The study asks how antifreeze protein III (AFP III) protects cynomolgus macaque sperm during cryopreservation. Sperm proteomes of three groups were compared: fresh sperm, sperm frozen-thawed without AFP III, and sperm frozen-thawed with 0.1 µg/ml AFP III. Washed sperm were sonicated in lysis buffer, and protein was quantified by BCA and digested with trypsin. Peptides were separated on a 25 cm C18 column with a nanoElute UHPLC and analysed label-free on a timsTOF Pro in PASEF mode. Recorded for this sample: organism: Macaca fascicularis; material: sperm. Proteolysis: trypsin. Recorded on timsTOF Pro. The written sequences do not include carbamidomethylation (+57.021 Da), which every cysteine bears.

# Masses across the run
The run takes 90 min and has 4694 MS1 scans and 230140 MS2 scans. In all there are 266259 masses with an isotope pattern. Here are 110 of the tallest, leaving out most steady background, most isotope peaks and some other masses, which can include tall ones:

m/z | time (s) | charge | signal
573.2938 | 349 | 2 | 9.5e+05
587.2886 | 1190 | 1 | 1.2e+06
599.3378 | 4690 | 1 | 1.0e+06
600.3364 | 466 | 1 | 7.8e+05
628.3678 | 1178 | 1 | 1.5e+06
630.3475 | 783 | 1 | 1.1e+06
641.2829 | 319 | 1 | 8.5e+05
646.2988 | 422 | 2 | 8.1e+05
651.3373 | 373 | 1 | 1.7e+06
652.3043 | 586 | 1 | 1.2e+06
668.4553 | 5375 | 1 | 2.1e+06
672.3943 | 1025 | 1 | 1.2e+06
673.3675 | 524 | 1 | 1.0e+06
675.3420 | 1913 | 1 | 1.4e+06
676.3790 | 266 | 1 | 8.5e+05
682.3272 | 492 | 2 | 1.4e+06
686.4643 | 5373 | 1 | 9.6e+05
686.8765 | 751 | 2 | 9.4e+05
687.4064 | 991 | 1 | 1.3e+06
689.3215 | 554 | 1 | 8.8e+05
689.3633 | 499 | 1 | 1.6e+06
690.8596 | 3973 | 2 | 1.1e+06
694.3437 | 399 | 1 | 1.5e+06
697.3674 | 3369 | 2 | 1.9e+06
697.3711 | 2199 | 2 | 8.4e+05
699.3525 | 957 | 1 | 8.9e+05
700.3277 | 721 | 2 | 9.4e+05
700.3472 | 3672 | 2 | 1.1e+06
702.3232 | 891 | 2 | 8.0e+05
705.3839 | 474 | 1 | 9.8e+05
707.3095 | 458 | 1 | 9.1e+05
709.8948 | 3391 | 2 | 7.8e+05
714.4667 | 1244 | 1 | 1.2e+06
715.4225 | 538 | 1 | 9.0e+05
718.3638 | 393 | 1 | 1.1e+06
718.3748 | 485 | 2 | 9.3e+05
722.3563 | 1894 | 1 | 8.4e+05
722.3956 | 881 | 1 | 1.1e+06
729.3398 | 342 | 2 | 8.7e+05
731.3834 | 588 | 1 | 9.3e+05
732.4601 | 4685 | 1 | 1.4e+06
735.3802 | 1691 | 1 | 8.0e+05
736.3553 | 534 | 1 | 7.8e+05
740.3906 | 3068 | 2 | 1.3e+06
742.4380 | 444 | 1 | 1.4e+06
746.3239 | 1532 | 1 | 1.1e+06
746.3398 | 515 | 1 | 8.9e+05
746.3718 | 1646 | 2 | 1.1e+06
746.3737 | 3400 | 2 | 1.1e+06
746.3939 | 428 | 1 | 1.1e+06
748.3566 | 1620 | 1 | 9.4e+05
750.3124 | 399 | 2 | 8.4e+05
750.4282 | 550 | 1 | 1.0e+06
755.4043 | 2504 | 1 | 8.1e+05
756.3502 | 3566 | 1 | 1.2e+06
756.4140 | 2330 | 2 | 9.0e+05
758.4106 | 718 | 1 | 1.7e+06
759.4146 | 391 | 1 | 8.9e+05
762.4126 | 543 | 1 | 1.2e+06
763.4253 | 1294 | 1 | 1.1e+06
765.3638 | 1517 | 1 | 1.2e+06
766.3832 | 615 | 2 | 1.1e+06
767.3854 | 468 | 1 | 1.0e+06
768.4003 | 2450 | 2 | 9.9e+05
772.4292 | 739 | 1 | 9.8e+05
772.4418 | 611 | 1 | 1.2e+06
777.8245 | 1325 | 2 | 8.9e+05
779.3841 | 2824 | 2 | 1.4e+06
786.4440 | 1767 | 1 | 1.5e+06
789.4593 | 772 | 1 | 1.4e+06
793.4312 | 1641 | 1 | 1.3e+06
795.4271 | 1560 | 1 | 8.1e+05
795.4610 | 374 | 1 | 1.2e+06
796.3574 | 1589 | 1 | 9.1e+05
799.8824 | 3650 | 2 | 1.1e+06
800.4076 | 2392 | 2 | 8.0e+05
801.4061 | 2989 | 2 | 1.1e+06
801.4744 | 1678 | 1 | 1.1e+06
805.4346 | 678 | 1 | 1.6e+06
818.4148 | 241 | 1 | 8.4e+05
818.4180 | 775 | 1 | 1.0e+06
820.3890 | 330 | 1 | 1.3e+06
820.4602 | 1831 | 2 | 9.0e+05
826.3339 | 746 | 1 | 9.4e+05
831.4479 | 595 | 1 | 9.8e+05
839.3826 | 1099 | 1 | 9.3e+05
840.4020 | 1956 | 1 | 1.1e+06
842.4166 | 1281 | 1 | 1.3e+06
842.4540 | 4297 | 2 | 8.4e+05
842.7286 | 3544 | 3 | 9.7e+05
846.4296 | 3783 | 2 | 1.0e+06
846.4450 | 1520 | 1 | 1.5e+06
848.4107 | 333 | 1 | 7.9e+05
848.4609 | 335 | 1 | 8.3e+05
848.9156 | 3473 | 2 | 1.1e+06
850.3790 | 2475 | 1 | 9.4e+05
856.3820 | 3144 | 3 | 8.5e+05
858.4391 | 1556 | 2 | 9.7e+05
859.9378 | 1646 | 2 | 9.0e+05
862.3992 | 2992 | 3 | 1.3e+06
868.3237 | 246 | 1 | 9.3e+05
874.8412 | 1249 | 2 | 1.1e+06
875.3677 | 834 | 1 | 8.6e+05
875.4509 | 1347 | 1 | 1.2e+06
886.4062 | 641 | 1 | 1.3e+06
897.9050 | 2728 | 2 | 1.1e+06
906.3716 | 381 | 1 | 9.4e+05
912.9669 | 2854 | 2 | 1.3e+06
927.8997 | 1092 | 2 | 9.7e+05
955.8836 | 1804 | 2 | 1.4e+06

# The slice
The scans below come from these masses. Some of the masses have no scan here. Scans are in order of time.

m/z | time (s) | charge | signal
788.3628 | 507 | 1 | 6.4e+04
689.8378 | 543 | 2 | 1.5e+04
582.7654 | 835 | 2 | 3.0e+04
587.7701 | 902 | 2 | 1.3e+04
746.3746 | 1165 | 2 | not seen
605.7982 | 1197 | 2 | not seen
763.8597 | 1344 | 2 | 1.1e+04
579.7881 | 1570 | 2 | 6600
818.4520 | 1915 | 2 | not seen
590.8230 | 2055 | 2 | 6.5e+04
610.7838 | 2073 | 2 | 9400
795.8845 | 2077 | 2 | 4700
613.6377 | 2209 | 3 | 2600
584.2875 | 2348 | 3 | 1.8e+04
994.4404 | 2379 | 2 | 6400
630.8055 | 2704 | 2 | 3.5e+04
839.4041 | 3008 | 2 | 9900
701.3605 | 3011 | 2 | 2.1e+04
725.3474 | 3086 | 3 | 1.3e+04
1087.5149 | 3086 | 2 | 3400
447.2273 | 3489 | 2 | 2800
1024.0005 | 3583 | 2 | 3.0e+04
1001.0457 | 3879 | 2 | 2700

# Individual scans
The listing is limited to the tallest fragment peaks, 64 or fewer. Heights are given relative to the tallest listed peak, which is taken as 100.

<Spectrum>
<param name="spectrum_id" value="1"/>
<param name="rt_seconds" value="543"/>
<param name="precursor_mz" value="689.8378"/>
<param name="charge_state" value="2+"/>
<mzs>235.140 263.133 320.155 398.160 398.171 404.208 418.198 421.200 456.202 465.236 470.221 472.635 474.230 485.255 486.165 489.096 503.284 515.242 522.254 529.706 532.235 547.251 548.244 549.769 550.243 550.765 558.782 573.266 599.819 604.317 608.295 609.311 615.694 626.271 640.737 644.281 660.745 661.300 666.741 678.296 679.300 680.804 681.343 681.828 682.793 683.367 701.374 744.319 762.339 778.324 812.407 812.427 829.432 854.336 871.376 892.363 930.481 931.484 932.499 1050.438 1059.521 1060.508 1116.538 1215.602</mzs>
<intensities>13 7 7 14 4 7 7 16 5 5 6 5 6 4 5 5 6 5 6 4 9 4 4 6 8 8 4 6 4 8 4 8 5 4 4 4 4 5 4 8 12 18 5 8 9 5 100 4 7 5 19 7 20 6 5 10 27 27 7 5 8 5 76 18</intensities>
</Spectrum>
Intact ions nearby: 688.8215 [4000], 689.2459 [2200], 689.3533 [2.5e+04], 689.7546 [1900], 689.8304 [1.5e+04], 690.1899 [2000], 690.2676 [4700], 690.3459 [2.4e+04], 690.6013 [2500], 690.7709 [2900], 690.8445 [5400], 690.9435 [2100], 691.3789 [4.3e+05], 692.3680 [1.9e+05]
Rank 1: YVGETQPTEQVK
Match confidence: very high, 99%
Fragment assignments: 235.140 -> a2; 263.133 -> b2; 320.155 -> b3; 456.202 -> internal ETQP; 503.284 -> y4; 532.235 -> b5-H2O; 549.769 -> y10-H2O^2; 550.243 -> b5; 558.782 -> y10^2; 604.317 -> y5; 678.296 -> b6; 683.367 -> y6-H2O; 701.374 -> y6; 812.407 -> y7-NH3; 829.432 -> y7; 930.481 -> y8; 931.484 -> y8 isotope; 1059.521 -> y9; 1116.538 -> y10; 1215.602 -> y11

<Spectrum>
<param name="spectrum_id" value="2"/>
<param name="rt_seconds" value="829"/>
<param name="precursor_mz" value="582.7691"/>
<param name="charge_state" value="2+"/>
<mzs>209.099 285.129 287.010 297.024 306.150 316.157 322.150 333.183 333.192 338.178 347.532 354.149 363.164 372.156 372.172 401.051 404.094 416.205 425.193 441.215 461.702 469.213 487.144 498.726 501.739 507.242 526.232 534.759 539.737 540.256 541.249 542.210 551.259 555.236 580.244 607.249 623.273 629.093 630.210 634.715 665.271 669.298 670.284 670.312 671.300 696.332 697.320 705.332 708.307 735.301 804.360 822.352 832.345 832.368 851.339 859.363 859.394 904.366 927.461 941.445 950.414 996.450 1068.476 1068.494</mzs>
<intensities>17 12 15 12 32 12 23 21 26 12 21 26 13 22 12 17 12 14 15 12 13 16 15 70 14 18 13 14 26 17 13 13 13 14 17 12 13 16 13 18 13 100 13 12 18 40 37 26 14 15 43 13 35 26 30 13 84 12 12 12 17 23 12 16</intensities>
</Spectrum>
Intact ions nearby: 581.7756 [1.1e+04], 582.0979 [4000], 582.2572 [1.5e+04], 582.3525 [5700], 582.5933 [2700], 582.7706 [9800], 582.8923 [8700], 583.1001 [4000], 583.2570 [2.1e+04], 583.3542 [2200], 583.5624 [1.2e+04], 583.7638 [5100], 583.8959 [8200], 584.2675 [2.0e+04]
Rank 1: PAHYAEYWK
Match confidence: very high, 99%
Fragment assignments: 306.150 -> b3; 333.192 -> y2; 469.213 -> b4; 498.726 -> y7^2; 540.256 -> b5; 669.298 -> b6; 696.332 -> y5; 804.360 -> a7; 832.368 -> b7; 859.394 -> y6; 996.450 -> y7

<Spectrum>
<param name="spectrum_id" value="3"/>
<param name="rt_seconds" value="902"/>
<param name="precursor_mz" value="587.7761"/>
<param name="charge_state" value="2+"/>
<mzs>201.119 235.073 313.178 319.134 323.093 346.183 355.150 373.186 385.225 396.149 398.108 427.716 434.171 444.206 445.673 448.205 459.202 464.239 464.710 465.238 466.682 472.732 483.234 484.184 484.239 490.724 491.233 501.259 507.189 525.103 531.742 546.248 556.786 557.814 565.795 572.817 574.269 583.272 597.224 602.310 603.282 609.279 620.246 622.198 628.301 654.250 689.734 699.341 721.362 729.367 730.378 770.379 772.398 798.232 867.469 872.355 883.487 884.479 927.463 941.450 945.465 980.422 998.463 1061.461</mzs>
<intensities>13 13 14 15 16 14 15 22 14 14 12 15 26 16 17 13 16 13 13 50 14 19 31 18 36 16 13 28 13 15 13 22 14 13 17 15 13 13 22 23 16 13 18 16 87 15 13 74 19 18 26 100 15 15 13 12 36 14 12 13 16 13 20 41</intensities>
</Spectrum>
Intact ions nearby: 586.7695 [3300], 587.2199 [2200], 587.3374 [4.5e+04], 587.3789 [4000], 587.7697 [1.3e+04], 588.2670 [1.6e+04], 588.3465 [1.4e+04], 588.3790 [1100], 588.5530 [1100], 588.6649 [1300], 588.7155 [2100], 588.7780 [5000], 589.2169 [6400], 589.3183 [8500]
Rank 1: LGSM(+15.99)AAYGFNK
Match confidence: very high, 99%
Fragment assignments: 319.134 -> internal GFN; 459.202 -> y8^2; 465.238 -> y4; 628.301 -> y5; 699.341 -> y6; 770.379 -> y7; 1061.461 -> y10
Likely interfering peptide: DINTFVHGNR, 2+, precursor 586.79. Ions: 444.206 -> b4; 483.234 -> y4; 729.367 -> y6; 998.463 -> b9

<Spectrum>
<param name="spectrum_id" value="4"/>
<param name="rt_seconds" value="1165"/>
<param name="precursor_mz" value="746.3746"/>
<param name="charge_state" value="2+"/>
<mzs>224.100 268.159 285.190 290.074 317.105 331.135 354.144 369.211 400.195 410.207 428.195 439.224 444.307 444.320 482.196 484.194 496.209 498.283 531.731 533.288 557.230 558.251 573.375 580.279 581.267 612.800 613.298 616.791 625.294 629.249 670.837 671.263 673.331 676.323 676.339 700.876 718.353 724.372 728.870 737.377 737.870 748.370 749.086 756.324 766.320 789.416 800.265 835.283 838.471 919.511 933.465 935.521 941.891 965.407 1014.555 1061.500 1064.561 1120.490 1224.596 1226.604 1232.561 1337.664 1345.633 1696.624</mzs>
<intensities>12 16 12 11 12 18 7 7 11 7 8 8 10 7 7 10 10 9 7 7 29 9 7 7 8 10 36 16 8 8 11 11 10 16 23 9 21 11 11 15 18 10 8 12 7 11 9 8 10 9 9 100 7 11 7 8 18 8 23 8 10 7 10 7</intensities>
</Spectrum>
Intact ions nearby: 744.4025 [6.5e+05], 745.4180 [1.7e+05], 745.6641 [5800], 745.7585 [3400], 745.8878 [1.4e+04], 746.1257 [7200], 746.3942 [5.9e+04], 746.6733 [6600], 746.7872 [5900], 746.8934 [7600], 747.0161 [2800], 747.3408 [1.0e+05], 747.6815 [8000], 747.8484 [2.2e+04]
Rank 1: GPLCEPEHQALLK
Match confidence: very high, 99%
Fragment assignments: 268.159 -> b3; 400.195 -> a4; 428.195 -> b4; 444.320 -> y4; 557.230 -> b5; 612.800 -> y10^2; 616.791 -> b11^2; 673.331 -> b12^2; 676.339 -> internal PEHQAL; 737.377 -> precursor-H2O^2; 737.870 -> precursor-NH3^2; 838.471 -> y7; 935.521 -> y8; 1064.561 -> y9; 1224.596 -> y10; 1232.561 -> b11; 1337.664 -> y11; 1345.633 -> b12

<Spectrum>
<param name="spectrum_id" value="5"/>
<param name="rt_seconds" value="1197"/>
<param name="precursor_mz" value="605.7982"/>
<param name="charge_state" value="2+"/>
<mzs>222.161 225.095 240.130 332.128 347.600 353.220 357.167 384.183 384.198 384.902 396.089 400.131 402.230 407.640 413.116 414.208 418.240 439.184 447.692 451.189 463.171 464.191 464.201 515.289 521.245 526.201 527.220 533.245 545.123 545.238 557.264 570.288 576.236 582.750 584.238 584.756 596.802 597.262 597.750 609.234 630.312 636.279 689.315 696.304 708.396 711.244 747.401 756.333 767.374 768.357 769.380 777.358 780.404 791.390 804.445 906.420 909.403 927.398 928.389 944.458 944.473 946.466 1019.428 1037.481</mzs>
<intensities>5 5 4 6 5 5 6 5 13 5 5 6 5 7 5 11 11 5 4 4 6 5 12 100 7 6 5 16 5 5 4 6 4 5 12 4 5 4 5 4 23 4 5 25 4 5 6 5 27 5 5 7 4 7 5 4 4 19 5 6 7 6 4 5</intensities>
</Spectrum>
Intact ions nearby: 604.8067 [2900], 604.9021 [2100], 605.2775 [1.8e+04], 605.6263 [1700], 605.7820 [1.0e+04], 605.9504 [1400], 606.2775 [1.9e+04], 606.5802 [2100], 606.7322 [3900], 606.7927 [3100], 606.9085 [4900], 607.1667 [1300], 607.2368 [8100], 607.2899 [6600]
Rank 1: GLLCHDPVGSR
Match confidence: very high, 99%
Fragment assignments: 384.183 -> y7^2; 413.116 -> internal CHD; 418.240 -> y4; 464.201 -> y8^2; 515.289 -> y5; 526.201 -> internal LCHD; 596.802 -> precursor-H2O^2; 630.312 -> y6; 696.304 -> b6; 767.374 -> y7; 909.403 -> y8-H2O; 927.398 -> y8

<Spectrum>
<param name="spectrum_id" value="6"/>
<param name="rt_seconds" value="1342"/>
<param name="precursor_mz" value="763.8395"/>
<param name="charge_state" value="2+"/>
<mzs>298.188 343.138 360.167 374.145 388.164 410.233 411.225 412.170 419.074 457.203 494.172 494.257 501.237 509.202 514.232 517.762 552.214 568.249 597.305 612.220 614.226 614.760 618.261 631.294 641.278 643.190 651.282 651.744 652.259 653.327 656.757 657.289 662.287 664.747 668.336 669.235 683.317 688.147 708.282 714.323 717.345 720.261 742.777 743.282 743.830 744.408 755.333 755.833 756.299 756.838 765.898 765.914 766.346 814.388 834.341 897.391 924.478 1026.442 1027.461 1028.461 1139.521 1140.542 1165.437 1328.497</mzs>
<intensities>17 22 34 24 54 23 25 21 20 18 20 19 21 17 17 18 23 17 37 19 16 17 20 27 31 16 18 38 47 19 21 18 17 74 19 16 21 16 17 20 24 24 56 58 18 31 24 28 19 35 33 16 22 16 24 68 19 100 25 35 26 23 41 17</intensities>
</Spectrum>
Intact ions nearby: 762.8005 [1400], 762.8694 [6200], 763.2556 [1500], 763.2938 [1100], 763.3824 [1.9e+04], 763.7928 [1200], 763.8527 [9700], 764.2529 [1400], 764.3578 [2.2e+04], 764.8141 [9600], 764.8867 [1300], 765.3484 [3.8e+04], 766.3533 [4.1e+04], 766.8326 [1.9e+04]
Rank 1: LNCIEDEGGQALAH
Match confidence: moderate, 70%
Fragment assignments: 360.167 -> a3; 388.164 -> b3; 411.225 -> y4; 501.237 -> b4; 641.278 -> y12-H2O^2; 653.327 -> y7; 755.333 -> precursor-NH3^2; 755.833 -> precursor-NH3^2 isotope; 897.391 -> y9; 1026.442 -> y10; 1139.521 -> y11

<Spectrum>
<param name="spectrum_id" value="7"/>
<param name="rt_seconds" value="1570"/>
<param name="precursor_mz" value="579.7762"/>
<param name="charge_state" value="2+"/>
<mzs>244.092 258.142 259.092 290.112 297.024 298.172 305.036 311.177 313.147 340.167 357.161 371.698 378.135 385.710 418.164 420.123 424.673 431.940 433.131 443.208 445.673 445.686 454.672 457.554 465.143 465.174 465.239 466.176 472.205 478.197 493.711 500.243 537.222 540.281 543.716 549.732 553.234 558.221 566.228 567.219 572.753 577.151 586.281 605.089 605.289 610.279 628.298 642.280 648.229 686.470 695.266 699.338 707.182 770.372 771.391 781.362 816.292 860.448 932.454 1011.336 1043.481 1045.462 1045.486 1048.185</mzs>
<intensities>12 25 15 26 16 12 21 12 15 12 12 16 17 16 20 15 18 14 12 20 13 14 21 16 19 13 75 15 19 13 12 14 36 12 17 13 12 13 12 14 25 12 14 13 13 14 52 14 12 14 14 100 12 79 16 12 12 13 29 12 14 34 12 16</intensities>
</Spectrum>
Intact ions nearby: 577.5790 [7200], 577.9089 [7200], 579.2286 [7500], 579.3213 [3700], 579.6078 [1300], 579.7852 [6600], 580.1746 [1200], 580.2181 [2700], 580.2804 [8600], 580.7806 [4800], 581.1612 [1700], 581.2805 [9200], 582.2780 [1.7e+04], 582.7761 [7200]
Relative to scan 3, this peptide measures about 16.00 Da lighter. Shared peaks include that scan's y4, y5, y6 and y7. Shifted by that mass: scan 3's y10 to 1045.462.
Rank 1: LGSMAAYGFNK
Match confidence: very high, 99%
Fragment assignments: 258.142 -> b3; 290.112 -> internal SMA; 465.239 -> y4; 628.298 -> y5; 699.338 -> y6; 770.372 -> y7; 1045.462 -> y10

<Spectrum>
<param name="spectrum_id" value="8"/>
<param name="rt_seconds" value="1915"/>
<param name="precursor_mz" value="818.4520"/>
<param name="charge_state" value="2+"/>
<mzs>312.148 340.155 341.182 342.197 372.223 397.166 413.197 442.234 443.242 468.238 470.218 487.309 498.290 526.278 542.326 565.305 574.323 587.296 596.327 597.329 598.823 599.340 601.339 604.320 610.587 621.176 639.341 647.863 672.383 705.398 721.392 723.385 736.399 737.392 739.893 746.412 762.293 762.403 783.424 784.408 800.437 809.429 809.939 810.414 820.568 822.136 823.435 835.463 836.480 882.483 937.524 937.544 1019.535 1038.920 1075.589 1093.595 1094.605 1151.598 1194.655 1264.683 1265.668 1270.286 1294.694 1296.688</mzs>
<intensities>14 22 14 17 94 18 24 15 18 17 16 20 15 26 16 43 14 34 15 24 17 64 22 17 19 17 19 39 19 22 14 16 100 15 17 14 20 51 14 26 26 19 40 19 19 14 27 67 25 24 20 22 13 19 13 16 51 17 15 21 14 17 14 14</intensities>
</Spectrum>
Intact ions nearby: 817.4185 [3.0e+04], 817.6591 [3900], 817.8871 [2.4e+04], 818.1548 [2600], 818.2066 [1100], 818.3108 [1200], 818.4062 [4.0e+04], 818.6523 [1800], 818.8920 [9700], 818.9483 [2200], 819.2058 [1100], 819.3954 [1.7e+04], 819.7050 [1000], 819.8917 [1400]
Rank 1: IDLTTGVTVHGGIPQK
Match confidence: very high, 99%
Fragment assignments: 342.197 -> b3; 372.223 -> y3; 443.242 -> b4; 526.278 -> b5-H2O; 542.326 -> y5; 597.329 -> y12^2; 599.340 -> y6; 639.341 -> y13-NH3^2; 647.863 -> y13^2; 736.399 -> y7; 783.424 -> b8-H2O; 809.429 -> precursor-H2O^2; 809.939 -> precursor-NH3^2; 835.463 -> y8; 882.483 -> b9-H2O; 1019.535 -> b10-H2O; 1075.589 -> y11-NH3; 1094.605 -> b11; 1151.598 -> b12; 1264.683 -> b13; 1294.694 -> y13

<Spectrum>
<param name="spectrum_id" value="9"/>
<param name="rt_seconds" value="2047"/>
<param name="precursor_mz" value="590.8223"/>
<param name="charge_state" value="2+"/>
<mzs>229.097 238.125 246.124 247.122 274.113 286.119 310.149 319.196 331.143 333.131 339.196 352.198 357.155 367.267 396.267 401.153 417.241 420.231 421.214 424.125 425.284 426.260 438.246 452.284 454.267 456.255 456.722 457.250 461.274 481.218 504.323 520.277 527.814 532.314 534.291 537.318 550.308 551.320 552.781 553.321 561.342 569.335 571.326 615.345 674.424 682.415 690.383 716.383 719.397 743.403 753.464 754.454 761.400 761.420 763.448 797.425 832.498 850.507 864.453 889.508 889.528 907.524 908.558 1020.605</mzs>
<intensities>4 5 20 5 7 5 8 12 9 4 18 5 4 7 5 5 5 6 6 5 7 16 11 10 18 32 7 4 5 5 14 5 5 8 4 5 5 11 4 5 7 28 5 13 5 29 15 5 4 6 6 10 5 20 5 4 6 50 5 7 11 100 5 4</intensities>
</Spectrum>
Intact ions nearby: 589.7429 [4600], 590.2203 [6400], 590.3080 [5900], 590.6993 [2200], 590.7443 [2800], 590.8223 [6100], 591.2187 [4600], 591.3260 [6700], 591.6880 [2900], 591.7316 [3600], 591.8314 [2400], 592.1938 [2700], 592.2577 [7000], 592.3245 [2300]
Rank 1: CLGPALIHTAK
Match confidence: very high, 99%
Fragment assignments: 246.124 -> a2; 310.149 -> internal HTA; 319.196 -> y3; 331.143 -> b3; 417.241 -> y8-NH3^2; 438.246 -> y4-H2O; 454.267 -> y9^2; 456.255 -> y4; 481.218 -> b5-H2O; 551.320 -> y5-H2O; 569.335 -> y5; 682.415 -> y6; 753.464 -> y7; 832.498 -> y8-H2O; 850.507 -> y8; 889.528 -> y9-H2O; 907.524 -> y9; 1020.605 -> y10

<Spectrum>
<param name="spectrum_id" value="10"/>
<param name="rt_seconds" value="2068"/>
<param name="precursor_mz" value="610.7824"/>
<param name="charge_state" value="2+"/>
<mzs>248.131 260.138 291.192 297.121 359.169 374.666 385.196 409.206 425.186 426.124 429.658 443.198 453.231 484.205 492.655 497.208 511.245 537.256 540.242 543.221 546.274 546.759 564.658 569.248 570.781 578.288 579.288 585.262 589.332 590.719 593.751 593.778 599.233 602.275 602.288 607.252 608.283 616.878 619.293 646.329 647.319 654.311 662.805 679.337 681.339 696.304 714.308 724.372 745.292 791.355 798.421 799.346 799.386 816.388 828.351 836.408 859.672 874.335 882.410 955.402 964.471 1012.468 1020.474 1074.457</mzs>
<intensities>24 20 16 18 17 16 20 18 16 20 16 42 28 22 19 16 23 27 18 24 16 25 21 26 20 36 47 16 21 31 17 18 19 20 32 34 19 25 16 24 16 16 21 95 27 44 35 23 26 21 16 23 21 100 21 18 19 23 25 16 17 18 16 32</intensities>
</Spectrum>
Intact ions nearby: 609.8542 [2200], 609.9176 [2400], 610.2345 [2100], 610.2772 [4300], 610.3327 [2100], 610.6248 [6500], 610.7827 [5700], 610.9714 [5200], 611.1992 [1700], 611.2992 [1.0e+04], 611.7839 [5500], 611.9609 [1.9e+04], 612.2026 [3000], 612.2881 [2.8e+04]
Rank 1: EAGFHTACVTK
Match confidence: very high, 99%
Fragment assignments: 443.198 -> internal GFHT; 537.256 -> y10-H2O^2; 578.288 -> y5; 602.275 -> precursor-NH3^2; 679.337 -> y6; 696.304 -> b7-H2O; 714.308 -> b7; 816.388 -> y7; 874.335 -> b8; 955.402 -> b9-H2O; 1020.474 -> y9; 1074.457 -> b10

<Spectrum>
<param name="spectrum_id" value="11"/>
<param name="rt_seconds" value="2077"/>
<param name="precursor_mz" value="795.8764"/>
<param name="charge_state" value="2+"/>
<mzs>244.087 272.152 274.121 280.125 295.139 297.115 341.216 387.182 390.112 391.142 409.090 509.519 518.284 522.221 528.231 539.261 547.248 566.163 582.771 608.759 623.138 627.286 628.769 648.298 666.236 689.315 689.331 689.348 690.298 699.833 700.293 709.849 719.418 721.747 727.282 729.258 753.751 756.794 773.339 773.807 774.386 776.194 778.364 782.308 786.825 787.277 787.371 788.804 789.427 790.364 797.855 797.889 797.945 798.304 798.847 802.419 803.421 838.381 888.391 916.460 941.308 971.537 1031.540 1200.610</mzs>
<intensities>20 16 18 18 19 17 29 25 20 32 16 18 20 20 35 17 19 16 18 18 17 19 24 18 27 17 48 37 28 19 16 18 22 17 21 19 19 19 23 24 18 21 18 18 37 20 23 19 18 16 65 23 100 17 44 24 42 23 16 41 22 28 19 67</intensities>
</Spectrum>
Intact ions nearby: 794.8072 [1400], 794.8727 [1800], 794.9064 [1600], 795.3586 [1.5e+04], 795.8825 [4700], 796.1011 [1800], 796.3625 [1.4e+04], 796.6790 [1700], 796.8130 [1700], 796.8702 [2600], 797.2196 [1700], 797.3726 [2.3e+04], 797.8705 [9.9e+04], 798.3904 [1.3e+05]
Rank 1: SSSEGNLNLGNLEEK
Match confidence: high, 85%
Fragment assignments: 244.087 -> b3-H2O; 387.182 -> y3-H2O; 391.142 -> b4; 518.284 -> y4; 689.348 -> y6; 699.833 -> y13-H2O^2; 787.371 -> precursor-NH3^2; 802.419 -> y7; 916.460 -> y8; 1200.610 -> y11

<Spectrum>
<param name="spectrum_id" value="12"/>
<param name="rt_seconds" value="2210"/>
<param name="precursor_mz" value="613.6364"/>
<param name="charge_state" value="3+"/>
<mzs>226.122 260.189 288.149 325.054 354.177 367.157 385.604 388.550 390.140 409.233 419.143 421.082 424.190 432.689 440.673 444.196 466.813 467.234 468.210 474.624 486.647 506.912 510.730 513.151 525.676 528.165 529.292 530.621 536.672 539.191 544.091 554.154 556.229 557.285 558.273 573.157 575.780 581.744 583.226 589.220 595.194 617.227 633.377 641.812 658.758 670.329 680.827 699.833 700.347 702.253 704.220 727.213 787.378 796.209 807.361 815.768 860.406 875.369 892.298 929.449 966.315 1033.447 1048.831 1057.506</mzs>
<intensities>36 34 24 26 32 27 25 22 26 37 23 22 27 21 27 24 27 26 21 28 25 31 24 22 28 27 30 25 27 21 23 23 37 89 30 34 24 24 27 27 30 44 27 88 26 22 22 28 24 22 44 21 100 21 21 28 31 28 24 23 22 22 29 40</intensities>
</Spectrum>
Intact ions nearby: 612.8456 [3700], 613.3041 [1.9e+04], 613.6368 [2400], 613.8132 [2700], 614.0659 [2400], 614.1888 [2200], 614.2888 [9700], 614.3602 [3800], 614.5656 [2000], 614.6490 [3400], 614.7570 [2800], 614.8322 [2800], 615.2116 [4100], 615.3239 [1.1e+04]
Rank 1: LLSENPQQAASSFGPHR
Match confidence: high, 85%
Fragment assignments: 354.177 -> internal PQQ; 409.233 -> y3; 529.292 -> a5; 557.285 -> b5; 641.812 -> y12^2; 700.347 -> y6; 787.378 -> y7; 929.449 -> y9; 1057.506 -> y10

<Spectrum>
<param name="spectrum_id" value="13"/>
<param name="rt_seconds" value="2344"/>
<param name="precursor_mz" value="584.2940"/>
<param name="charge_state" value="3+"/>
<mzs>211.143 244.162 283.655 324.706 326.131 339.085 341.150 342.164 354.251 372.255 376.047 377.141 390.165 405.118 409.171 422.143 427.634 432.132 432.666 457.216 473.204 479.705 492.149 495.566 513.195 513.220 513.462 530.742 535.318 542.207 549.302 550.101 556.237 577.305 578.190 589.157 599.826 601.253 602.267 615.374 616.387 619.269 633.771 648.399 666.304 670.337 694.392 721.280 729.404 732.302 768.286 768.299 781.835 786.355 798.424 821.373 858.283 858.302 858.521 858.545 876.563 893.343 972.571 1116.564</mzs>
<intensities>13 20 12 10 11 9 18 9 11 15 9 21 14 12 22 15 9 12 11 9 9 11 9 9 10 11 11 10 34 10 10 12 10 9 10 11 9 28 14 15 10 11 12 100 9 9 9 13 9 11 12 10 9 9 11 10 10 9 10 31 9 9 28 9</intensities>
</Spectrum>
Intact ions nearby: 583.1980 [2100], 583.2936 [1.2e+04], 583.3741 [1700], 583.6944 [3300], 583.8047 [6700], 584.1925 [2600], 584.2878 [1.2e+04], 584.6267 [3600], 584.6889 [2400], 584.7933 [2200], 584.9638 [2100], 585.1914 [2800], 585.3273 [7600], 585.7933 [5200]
Rank 1: ELDNFCNPIIYKPK
Match confidence: very high, 99%
Fragment assignments: 244.162 -> y2; 324.706 -> y5^2; 372.255 -> y3; 377.141 -> internal DNF; 422.143 -> internal NFC; 535.318 -> y4; 601.253 -> b5-H2O; 619.269 -> b5; 648.399 -> y5; 858.545 -> y7; 893.343 -> b7; 972.571 -> y8

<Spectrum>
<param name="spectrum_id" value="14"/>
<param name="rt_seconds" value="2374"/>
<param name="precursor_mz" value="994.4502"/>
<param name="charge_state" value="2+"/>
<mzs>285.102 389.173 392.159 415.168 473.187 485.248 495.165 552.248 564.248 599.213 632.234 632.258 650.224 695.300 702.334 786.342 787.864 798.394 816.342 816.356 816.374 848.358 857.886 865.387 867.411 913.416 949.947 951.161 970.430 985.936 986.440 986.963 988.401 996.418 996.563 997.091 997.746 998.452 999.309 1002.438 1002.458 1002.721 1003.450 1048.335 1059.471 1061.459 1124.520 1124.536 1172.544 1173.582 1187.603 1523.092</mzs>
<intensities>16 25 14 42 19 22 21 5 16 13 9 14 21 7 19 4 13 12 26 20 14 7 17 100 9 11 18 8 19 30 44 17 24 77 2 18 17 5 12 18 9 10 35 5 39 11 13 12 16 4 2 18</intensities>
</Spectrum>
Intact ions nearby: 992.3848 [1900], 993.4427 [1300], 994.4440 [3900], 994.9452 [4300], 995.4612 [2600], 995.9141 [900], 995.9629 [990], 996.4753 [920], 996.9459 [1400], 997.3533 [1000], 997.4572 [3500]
Rank 1: NNWGGSLSLGHPFGATGCR
Match confidence: high, 90%
Fragment assignments: 392.159 -> y3; 415.168 -> b3; 564.248 -> y5; 599.213 -> b6-NH3; 816.356 -> b8; 848.358 -> y8-NH3; 865.387 -> y8; 985.936 -> precursor-NH3^2; 986.440 -> precursor-NH3^2 isotope; 1002.458 -> y9; 1059.471 -> y10; 1172.544 -> y11

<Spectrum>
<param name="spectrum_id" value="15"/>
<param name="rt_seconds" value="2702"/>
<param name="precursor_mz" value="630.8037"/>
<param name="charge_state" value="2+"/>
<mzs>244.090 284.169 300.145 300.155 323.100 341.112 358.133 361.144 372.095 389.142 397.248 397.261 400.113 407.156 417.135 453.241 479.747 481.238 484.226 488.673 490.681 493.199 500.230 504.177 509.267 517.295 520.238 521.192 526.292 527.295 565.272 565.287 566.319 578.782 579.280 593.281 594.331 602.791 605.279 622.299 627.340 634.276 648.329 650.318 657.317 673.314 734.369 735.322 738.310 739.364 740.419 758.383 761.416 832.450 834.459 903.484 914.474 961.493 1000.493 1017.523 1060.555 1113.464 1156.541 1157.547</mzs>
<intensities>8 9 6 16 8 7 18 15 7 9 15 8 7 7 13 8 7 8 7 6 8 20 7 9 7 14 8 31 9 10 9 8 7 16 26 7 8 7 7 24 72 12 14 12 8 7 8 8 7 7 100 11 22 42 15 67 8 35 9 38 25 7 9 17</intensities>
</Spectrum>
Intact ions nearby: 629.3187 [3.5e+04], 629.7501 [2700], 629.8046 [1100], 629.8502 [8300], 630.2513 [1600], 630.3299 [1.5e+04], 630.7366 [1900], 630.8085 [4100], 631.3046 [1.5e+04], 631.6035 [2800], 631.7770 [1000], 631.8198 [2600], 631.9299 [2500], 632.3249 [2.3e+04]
Rank 1: NENYLTELHK
Match confidence: very high, 99%
Fragment assignments: 244.090 -> b2; 284.169 -> y2; 358.133 -> b3; 397.248 -> y3; 481.238 -> internal TELH; 493.199 -> a4; 509.267 -> y8^2; 520.238 -> internal ENYL; 521.192 -> b4; 526.292 -> y4; 565.272 -> y9-NH3^2; 622.299 -> precursor-NH3^2; 627.340 -> y5; 634.276 -> b5; 735.322 -> b6; 740.419 -> y6; 903.484 -> y7; 1000.493 -> y8-NH3; 1017.523 -> y8

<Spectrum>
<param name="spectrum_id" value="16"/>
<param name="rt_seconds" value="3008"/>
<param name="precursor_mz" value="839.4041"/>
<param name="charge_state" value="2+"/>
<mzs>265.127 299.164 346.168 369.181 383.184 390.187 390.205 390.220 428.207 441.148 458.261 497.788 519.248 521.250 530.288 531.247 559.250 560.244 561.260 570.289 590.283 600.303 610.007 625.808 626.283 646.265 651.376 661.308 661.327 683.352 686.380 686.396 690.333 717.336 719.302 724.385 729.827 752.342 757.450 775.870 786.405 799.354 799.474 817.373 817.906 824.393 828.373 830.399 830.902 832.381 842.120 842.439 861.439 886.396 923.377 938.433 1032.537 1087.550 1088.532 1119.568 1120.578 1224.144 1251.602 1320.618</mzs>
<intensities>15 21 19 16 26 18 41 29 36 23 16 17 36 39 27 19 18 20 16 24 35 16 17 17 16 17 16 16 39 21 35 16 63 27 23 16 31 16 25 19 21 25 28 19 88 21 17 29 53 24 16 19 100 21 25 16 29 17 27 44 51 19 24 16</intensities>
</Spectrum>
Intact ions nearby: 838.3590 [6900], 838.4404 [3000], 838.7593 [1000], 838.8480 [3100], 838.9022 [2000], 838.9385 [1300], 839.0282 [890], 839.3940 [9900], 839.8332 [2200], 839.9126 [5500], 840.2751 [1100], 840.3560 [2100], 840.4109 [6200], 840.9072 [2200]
Rank 1: AGVEAMSK(+43.01)SLAAEWGK
Match confidence: high, 90%
Fragment assignments: 346.168 -> internal SK(+43.01)S; 390.205 -> y3; 428.207 -> b5; 519.248 -> y4; 559.250 -> b6; 590.283 -> y5; 625.808 -> y11^2; 661.327 -> y6; 717.336 -> y13-NH3^2; 817.373 -> b8; 830.399 -> precursor-H2O^2; 830.902 -> precursor-NH3^2; 861.439 -> y8; 886.396 -> b9-H2O; 1032.537 -> y9; 1088.532 -> b11; 1119.568 -> y10; 1120.578 -> y10 isotope

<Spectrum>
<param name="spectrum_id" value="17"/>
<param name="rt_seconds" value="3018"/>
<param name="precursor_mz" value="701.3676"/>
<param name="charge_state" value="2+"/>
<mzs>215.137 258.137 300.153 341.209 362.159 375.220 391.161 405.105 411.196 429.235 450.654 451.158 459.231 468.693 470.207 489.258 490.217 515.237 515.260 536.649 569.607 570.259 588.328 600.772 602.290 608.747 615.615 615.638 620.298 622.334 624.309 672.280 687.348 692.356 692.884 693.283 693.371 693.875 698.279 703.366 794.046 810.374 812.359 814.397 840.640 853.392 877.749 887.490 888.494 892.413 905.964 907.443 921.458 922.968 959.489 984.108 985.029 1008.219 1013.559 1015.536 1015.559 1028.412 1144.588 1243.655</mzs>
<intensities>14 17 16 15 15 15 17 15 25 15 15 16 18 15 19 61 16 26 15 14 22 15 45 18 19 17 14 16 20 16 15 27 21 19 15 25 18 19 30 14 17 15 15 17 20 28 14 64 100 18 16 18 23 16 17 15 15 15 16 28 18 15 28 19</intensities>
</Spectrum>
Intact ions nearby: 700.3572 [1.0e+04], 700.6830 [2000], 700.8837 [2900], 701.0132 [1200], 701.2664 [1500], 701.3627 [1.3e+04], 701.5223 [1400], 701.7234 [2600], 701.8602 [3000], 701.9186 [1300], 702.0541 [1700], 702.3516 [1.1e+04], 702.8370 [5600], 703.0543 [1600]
Rank 1: SAVEQWLVNVEK
Match confidence: very high, 99%
Fragment assignments: 258.137 -> b3; 300.153 -> internal AVE; 375.220 -> y3; 489.258 -> y4; 515.237 -> b5; 588.328 -> y5; 622.334 -> y10^2; 692.356 -> precursor-H2O^2; 814.397 -> b7; 887.490 -> y7; 1015.559 -> y8; 1144.588 -> y9; 1243.655 -> y10

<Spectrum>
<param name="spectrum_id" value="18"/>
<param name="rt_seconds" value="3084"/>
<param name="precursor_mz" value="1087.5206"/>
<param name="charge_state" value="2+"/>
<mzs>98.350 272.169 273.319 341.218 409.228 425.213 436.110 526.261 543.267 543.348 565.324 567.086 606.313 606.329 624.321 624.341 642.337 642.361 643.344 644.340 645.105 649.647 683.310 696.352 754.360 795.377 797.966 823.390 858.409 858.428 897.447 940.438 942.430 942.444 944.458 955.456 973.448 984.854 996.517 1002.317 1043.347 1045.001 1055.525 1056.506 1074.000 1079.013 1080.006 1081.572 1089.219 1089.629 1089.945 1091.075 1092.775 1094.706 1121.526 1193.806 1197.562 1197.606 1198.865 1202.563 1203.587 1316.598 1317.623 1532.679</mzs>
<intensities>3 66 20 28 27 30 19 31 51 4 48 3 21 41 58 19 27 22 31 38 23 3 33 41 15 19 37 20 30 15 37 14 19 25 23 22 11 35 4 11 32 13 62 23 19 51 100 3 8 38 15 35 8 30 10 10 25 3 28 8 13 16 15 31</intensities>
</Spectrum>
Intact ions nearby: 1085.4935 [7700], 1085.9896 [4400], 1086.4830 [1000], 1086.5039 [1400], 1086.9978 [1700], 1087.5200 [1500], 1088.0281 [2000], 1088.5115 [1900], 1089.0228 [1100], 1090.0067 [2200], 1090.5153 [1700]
Rank 1: SPAISSVSENFIFDDGVHPR
Match confidence: high, 90%
Fragment assignments: 272.169 -> y2; 409.228 -> y3; 543.267 -> b6; 565.324 -> y5; 624.341 -> b7-H2O; 642.337 -> b7; 795.377 -> y7; 858.428 -> b9; 942.444 -> y8; 1055.525 -> y9; 1079.013 -> precursor-NH3^2

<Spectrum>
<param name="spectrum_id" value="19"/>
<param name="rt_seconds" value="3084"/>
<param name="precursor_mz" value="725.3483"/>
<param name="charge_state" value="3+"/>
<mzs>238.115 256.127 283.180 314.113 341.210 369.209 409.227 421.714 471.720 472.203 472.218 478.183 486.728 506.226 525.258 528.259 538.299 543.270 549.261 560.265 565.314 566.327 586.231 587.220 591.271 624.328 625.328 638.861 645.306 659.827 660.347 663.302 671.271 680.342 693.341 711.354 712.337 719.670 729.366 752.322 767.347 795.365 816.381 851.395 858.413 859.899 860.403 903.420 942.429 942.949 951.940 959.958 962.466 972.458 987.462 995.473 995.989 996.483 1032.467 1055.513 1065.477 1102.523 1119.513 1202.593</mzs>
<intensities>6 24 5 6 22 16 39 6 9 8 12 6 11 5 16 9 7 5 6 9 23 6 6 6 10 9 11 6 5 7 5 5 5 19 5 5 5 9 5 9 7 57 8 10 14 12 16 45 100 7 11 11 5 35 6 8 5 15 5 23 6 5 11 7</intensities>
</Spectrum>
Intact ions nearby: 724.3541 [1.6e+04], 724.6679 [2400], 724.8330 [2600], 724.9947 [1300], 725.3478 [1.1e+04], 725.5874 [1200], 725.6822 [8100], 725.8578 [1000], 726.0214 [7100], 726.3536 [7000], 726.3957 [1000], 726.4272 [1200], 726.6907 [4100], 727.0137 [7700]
Same neutral mass as scan 18, in a different charge state and at about the same time. Recurring here: scan 18's b6, b9, y3, y5, y7, y8 and y9.
Rank 1: SPAISSVSENFIFDDGVHPR
Match confidence: high, 95%
Fragment assignments: 238.115 -> b3-H2O; 256.127 -> b3; 369.209 -> b4; 409.227 -> y3; 471.720 -> y8^2; 525.258 -> b6-H2O; 528.259 -> y9^2; 543.270 -> b6; 565.314 -> y5; 624.328 -> b7-H2O; 663.302 -> y6-NH3; 680.342 -> y6; 711.354 -> b8-H2O; 719.670 -> precursor-NH3^3; 729.366 -> b8; 795.365 -> y7; 816.381 -> y14^2; 851.395 -> y15-NH3^2; 858.413 -> b9; 859.899 -> y15^2; 860.403 -> y15^2 isotope; 903.420 -> y16^2; 942.429 -> y8; 942.949 -> b18-H2O^2; 951.940 -> b18^2; 959.958 -> y17^2; 972.458 -> b10; 995.473 -> y18^2; 1055.513 -> y9; 1119.513 -> b11; 1202.593 -> y10

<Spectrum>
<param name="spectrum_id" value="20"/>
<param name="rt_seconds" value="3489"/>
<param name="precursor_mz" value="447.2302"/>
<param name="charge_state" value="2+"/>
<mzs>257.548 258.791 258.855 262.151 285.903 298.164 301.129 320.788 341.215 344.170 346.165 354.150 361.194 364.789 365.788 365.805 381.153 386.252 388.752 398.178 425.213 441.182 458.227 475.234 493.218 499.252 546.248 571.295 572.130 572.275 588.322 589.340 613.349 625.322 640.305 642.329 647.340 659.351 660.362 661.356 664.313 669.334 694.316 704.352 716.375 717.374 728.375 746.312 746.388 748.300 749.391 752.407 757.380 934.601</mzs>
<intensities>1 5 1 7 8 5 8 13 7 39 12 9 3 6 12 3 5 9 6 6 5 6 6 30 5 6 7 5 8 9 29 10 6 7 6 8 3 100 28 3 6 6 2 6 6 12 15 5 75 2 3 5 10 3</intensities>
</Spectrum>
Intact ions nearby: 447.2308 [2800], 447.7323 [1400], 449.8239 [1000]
Rank 1: FSALNWR
Match confidence: very high, 99%
Fragment assignments: 344.170 -> y2-NH3; 361.194 -> y2; 475.234 -> y3; 571.295 -> y4-NH3; 588.322 -> y4; 642.329 -> y5-NH3; 659.351 -> y5; 728.375 -> y6-H2O; 746.388 -> y6

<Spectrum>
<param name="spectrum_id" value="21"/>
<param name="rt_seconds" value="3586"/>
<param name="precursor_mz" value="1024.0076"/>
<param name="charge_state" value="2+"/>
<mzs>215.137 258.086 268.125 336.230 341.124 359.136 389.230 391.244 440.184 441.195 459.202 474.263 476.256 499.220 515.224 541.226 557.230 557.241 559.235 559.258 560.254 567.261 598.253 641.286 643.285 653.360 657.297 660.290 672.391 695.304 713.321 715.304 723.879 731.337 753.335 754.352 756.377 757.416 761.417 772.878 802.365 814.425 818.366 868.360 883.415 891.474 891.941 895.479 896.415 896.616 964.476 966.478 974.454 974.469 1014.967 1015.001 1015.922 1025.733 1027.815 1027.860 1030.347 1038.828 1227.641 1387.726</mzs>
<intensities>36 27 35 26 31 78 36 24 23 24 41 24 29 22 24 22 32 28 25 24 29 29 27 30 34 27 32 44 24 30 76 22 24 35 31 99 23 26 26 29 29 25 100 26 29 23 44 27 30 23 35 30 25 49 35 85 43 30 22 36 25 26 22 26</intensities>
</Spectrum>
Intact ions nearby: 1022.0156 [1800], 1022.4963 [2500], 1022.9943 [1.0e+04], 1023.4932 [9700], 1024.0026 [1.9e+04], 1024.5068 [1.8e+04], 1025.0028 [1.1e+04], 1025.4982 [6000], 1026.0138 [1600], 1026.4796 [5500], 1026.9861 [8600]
Rank 1: PCTVTTASPLEEATLSELK
Match confidence: low, 50%
Fragment assignments: 258.086 -> b2; 341.124 -> b3-H2O; 359.136 -> b3; 389.230 -> y3; 559.258 -> b5; 660.290 -> b6; 672.391 -> y6-H2O; 713.321 -> b7-H2O; 731.337 -> b7; 818.366 -> b8; 895.479 -> y17^2; 966.478 -> y18-H2O^2; 1015.001 -> precursor-H2O^2; 1387.726 -> y13

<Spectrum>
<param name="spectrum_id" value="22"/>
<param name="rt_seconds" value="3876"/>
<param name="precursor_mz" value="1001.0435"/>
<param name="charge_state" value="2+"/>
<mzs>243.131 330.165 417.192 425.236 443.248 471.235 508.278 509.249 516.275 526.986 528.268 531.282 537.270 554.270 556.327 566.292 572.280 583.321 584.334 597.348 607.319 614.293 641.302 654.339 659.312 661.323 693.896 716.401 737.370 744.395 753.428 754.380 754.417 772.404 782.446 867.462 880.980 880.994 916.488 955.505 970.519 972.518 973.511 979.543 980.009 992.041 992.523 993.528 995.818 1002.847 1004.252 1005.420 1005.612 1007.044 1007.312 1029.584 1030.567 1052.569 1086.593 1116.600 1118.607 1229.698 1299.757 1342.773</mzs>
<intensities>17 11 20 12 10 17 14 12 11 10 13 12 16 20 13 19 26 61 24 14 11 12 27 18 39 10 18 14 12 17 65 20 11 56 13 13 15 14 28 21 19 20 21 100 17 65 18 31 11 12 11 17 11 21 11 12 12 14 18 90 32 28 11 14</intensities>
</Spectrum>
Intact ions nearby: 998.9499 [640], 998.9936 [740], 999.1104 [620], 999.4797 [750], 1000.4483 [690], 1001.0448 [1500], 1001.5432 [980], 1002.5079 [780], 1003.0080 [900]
Rank 1: ELSELSLLSLYGIHK(+43.01)QK
Match confidence: moderate, 80%
Other contenders: ELSELSLLSLYGIHKQK(+43.01), very low, 5%
The site of the modification is ambiguous.
Fragment assignments for the first candidate: 243.131 -> b2; 330.165 -> b3; 417.192 -> internal SELS; 443.248 -> internal LSEL; 554.270 -> b5-H2O; 566.292 -> y4-NH3; 572.280 -> b5; 583.321 -> y4; 641.302 -> b6-H2O; 659.312 -> b6; 753.428 -> y6; 754.380 -> b7-H2O; 772.404 -> b7; 867.462 -> b8-H2O; 916.488 -> y7; 972.518 -> b9; 992.041 -> precursor-H2O^2; 992.523 -> precursor-NH3^2; 1029.584 -> y8; 1116.600 -> y9; 1229.698 -> y10; 1342.773 -> y11

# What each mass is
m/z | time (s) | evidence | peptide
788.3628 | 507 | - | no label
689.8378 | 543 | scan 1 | YVGETQPTEQVK
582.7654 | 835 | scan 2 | PAHYAEYWK
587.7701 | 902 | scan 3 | LGSM(+15.99)AAYGFNK
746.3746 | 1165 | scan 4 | GPLCEPEHQALLK
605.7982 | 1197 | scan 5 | GLLCHDPVGSR
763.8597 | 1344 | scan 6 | LNCIEDEGGQALAH (uncertain)
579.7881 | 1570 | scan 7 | LGSMAAYGFNK
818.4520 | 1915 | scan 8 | IDLTTGVTVHGGIPQK
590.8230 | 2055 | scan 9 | CLGPALIHTAK
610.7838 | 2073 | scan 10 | EAGFHTACVTK
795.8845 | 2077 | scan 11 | SSSEGNLNLGNLEEK
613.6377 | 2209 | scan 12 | LLSENPQQAASSFGPHR
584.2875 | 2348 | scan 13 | ELDNFCNPIIYKPK
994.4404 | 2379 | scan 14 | NNWGGSLSLGHPFGATGCR
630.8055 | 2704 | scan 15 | NENYLTELHK
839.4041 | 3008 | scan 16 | AGVEAMSK(+43.01)SLAAEWGK
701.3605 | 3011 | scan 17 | SAVEQWLVNVEK
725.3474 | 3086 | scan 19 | SPAISSVSENFIFDDGVHPR
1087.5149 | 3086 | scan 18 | SPAISSVSENFIFDDGVHPR
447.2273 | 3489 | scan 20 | FSALNWR
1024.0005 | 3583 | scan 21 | PCTVTTASPLEEATLSELK (uncertain)
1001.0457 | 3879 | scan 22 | ELSELSLLSLYGIHK(+43.01)QK (site uncertain)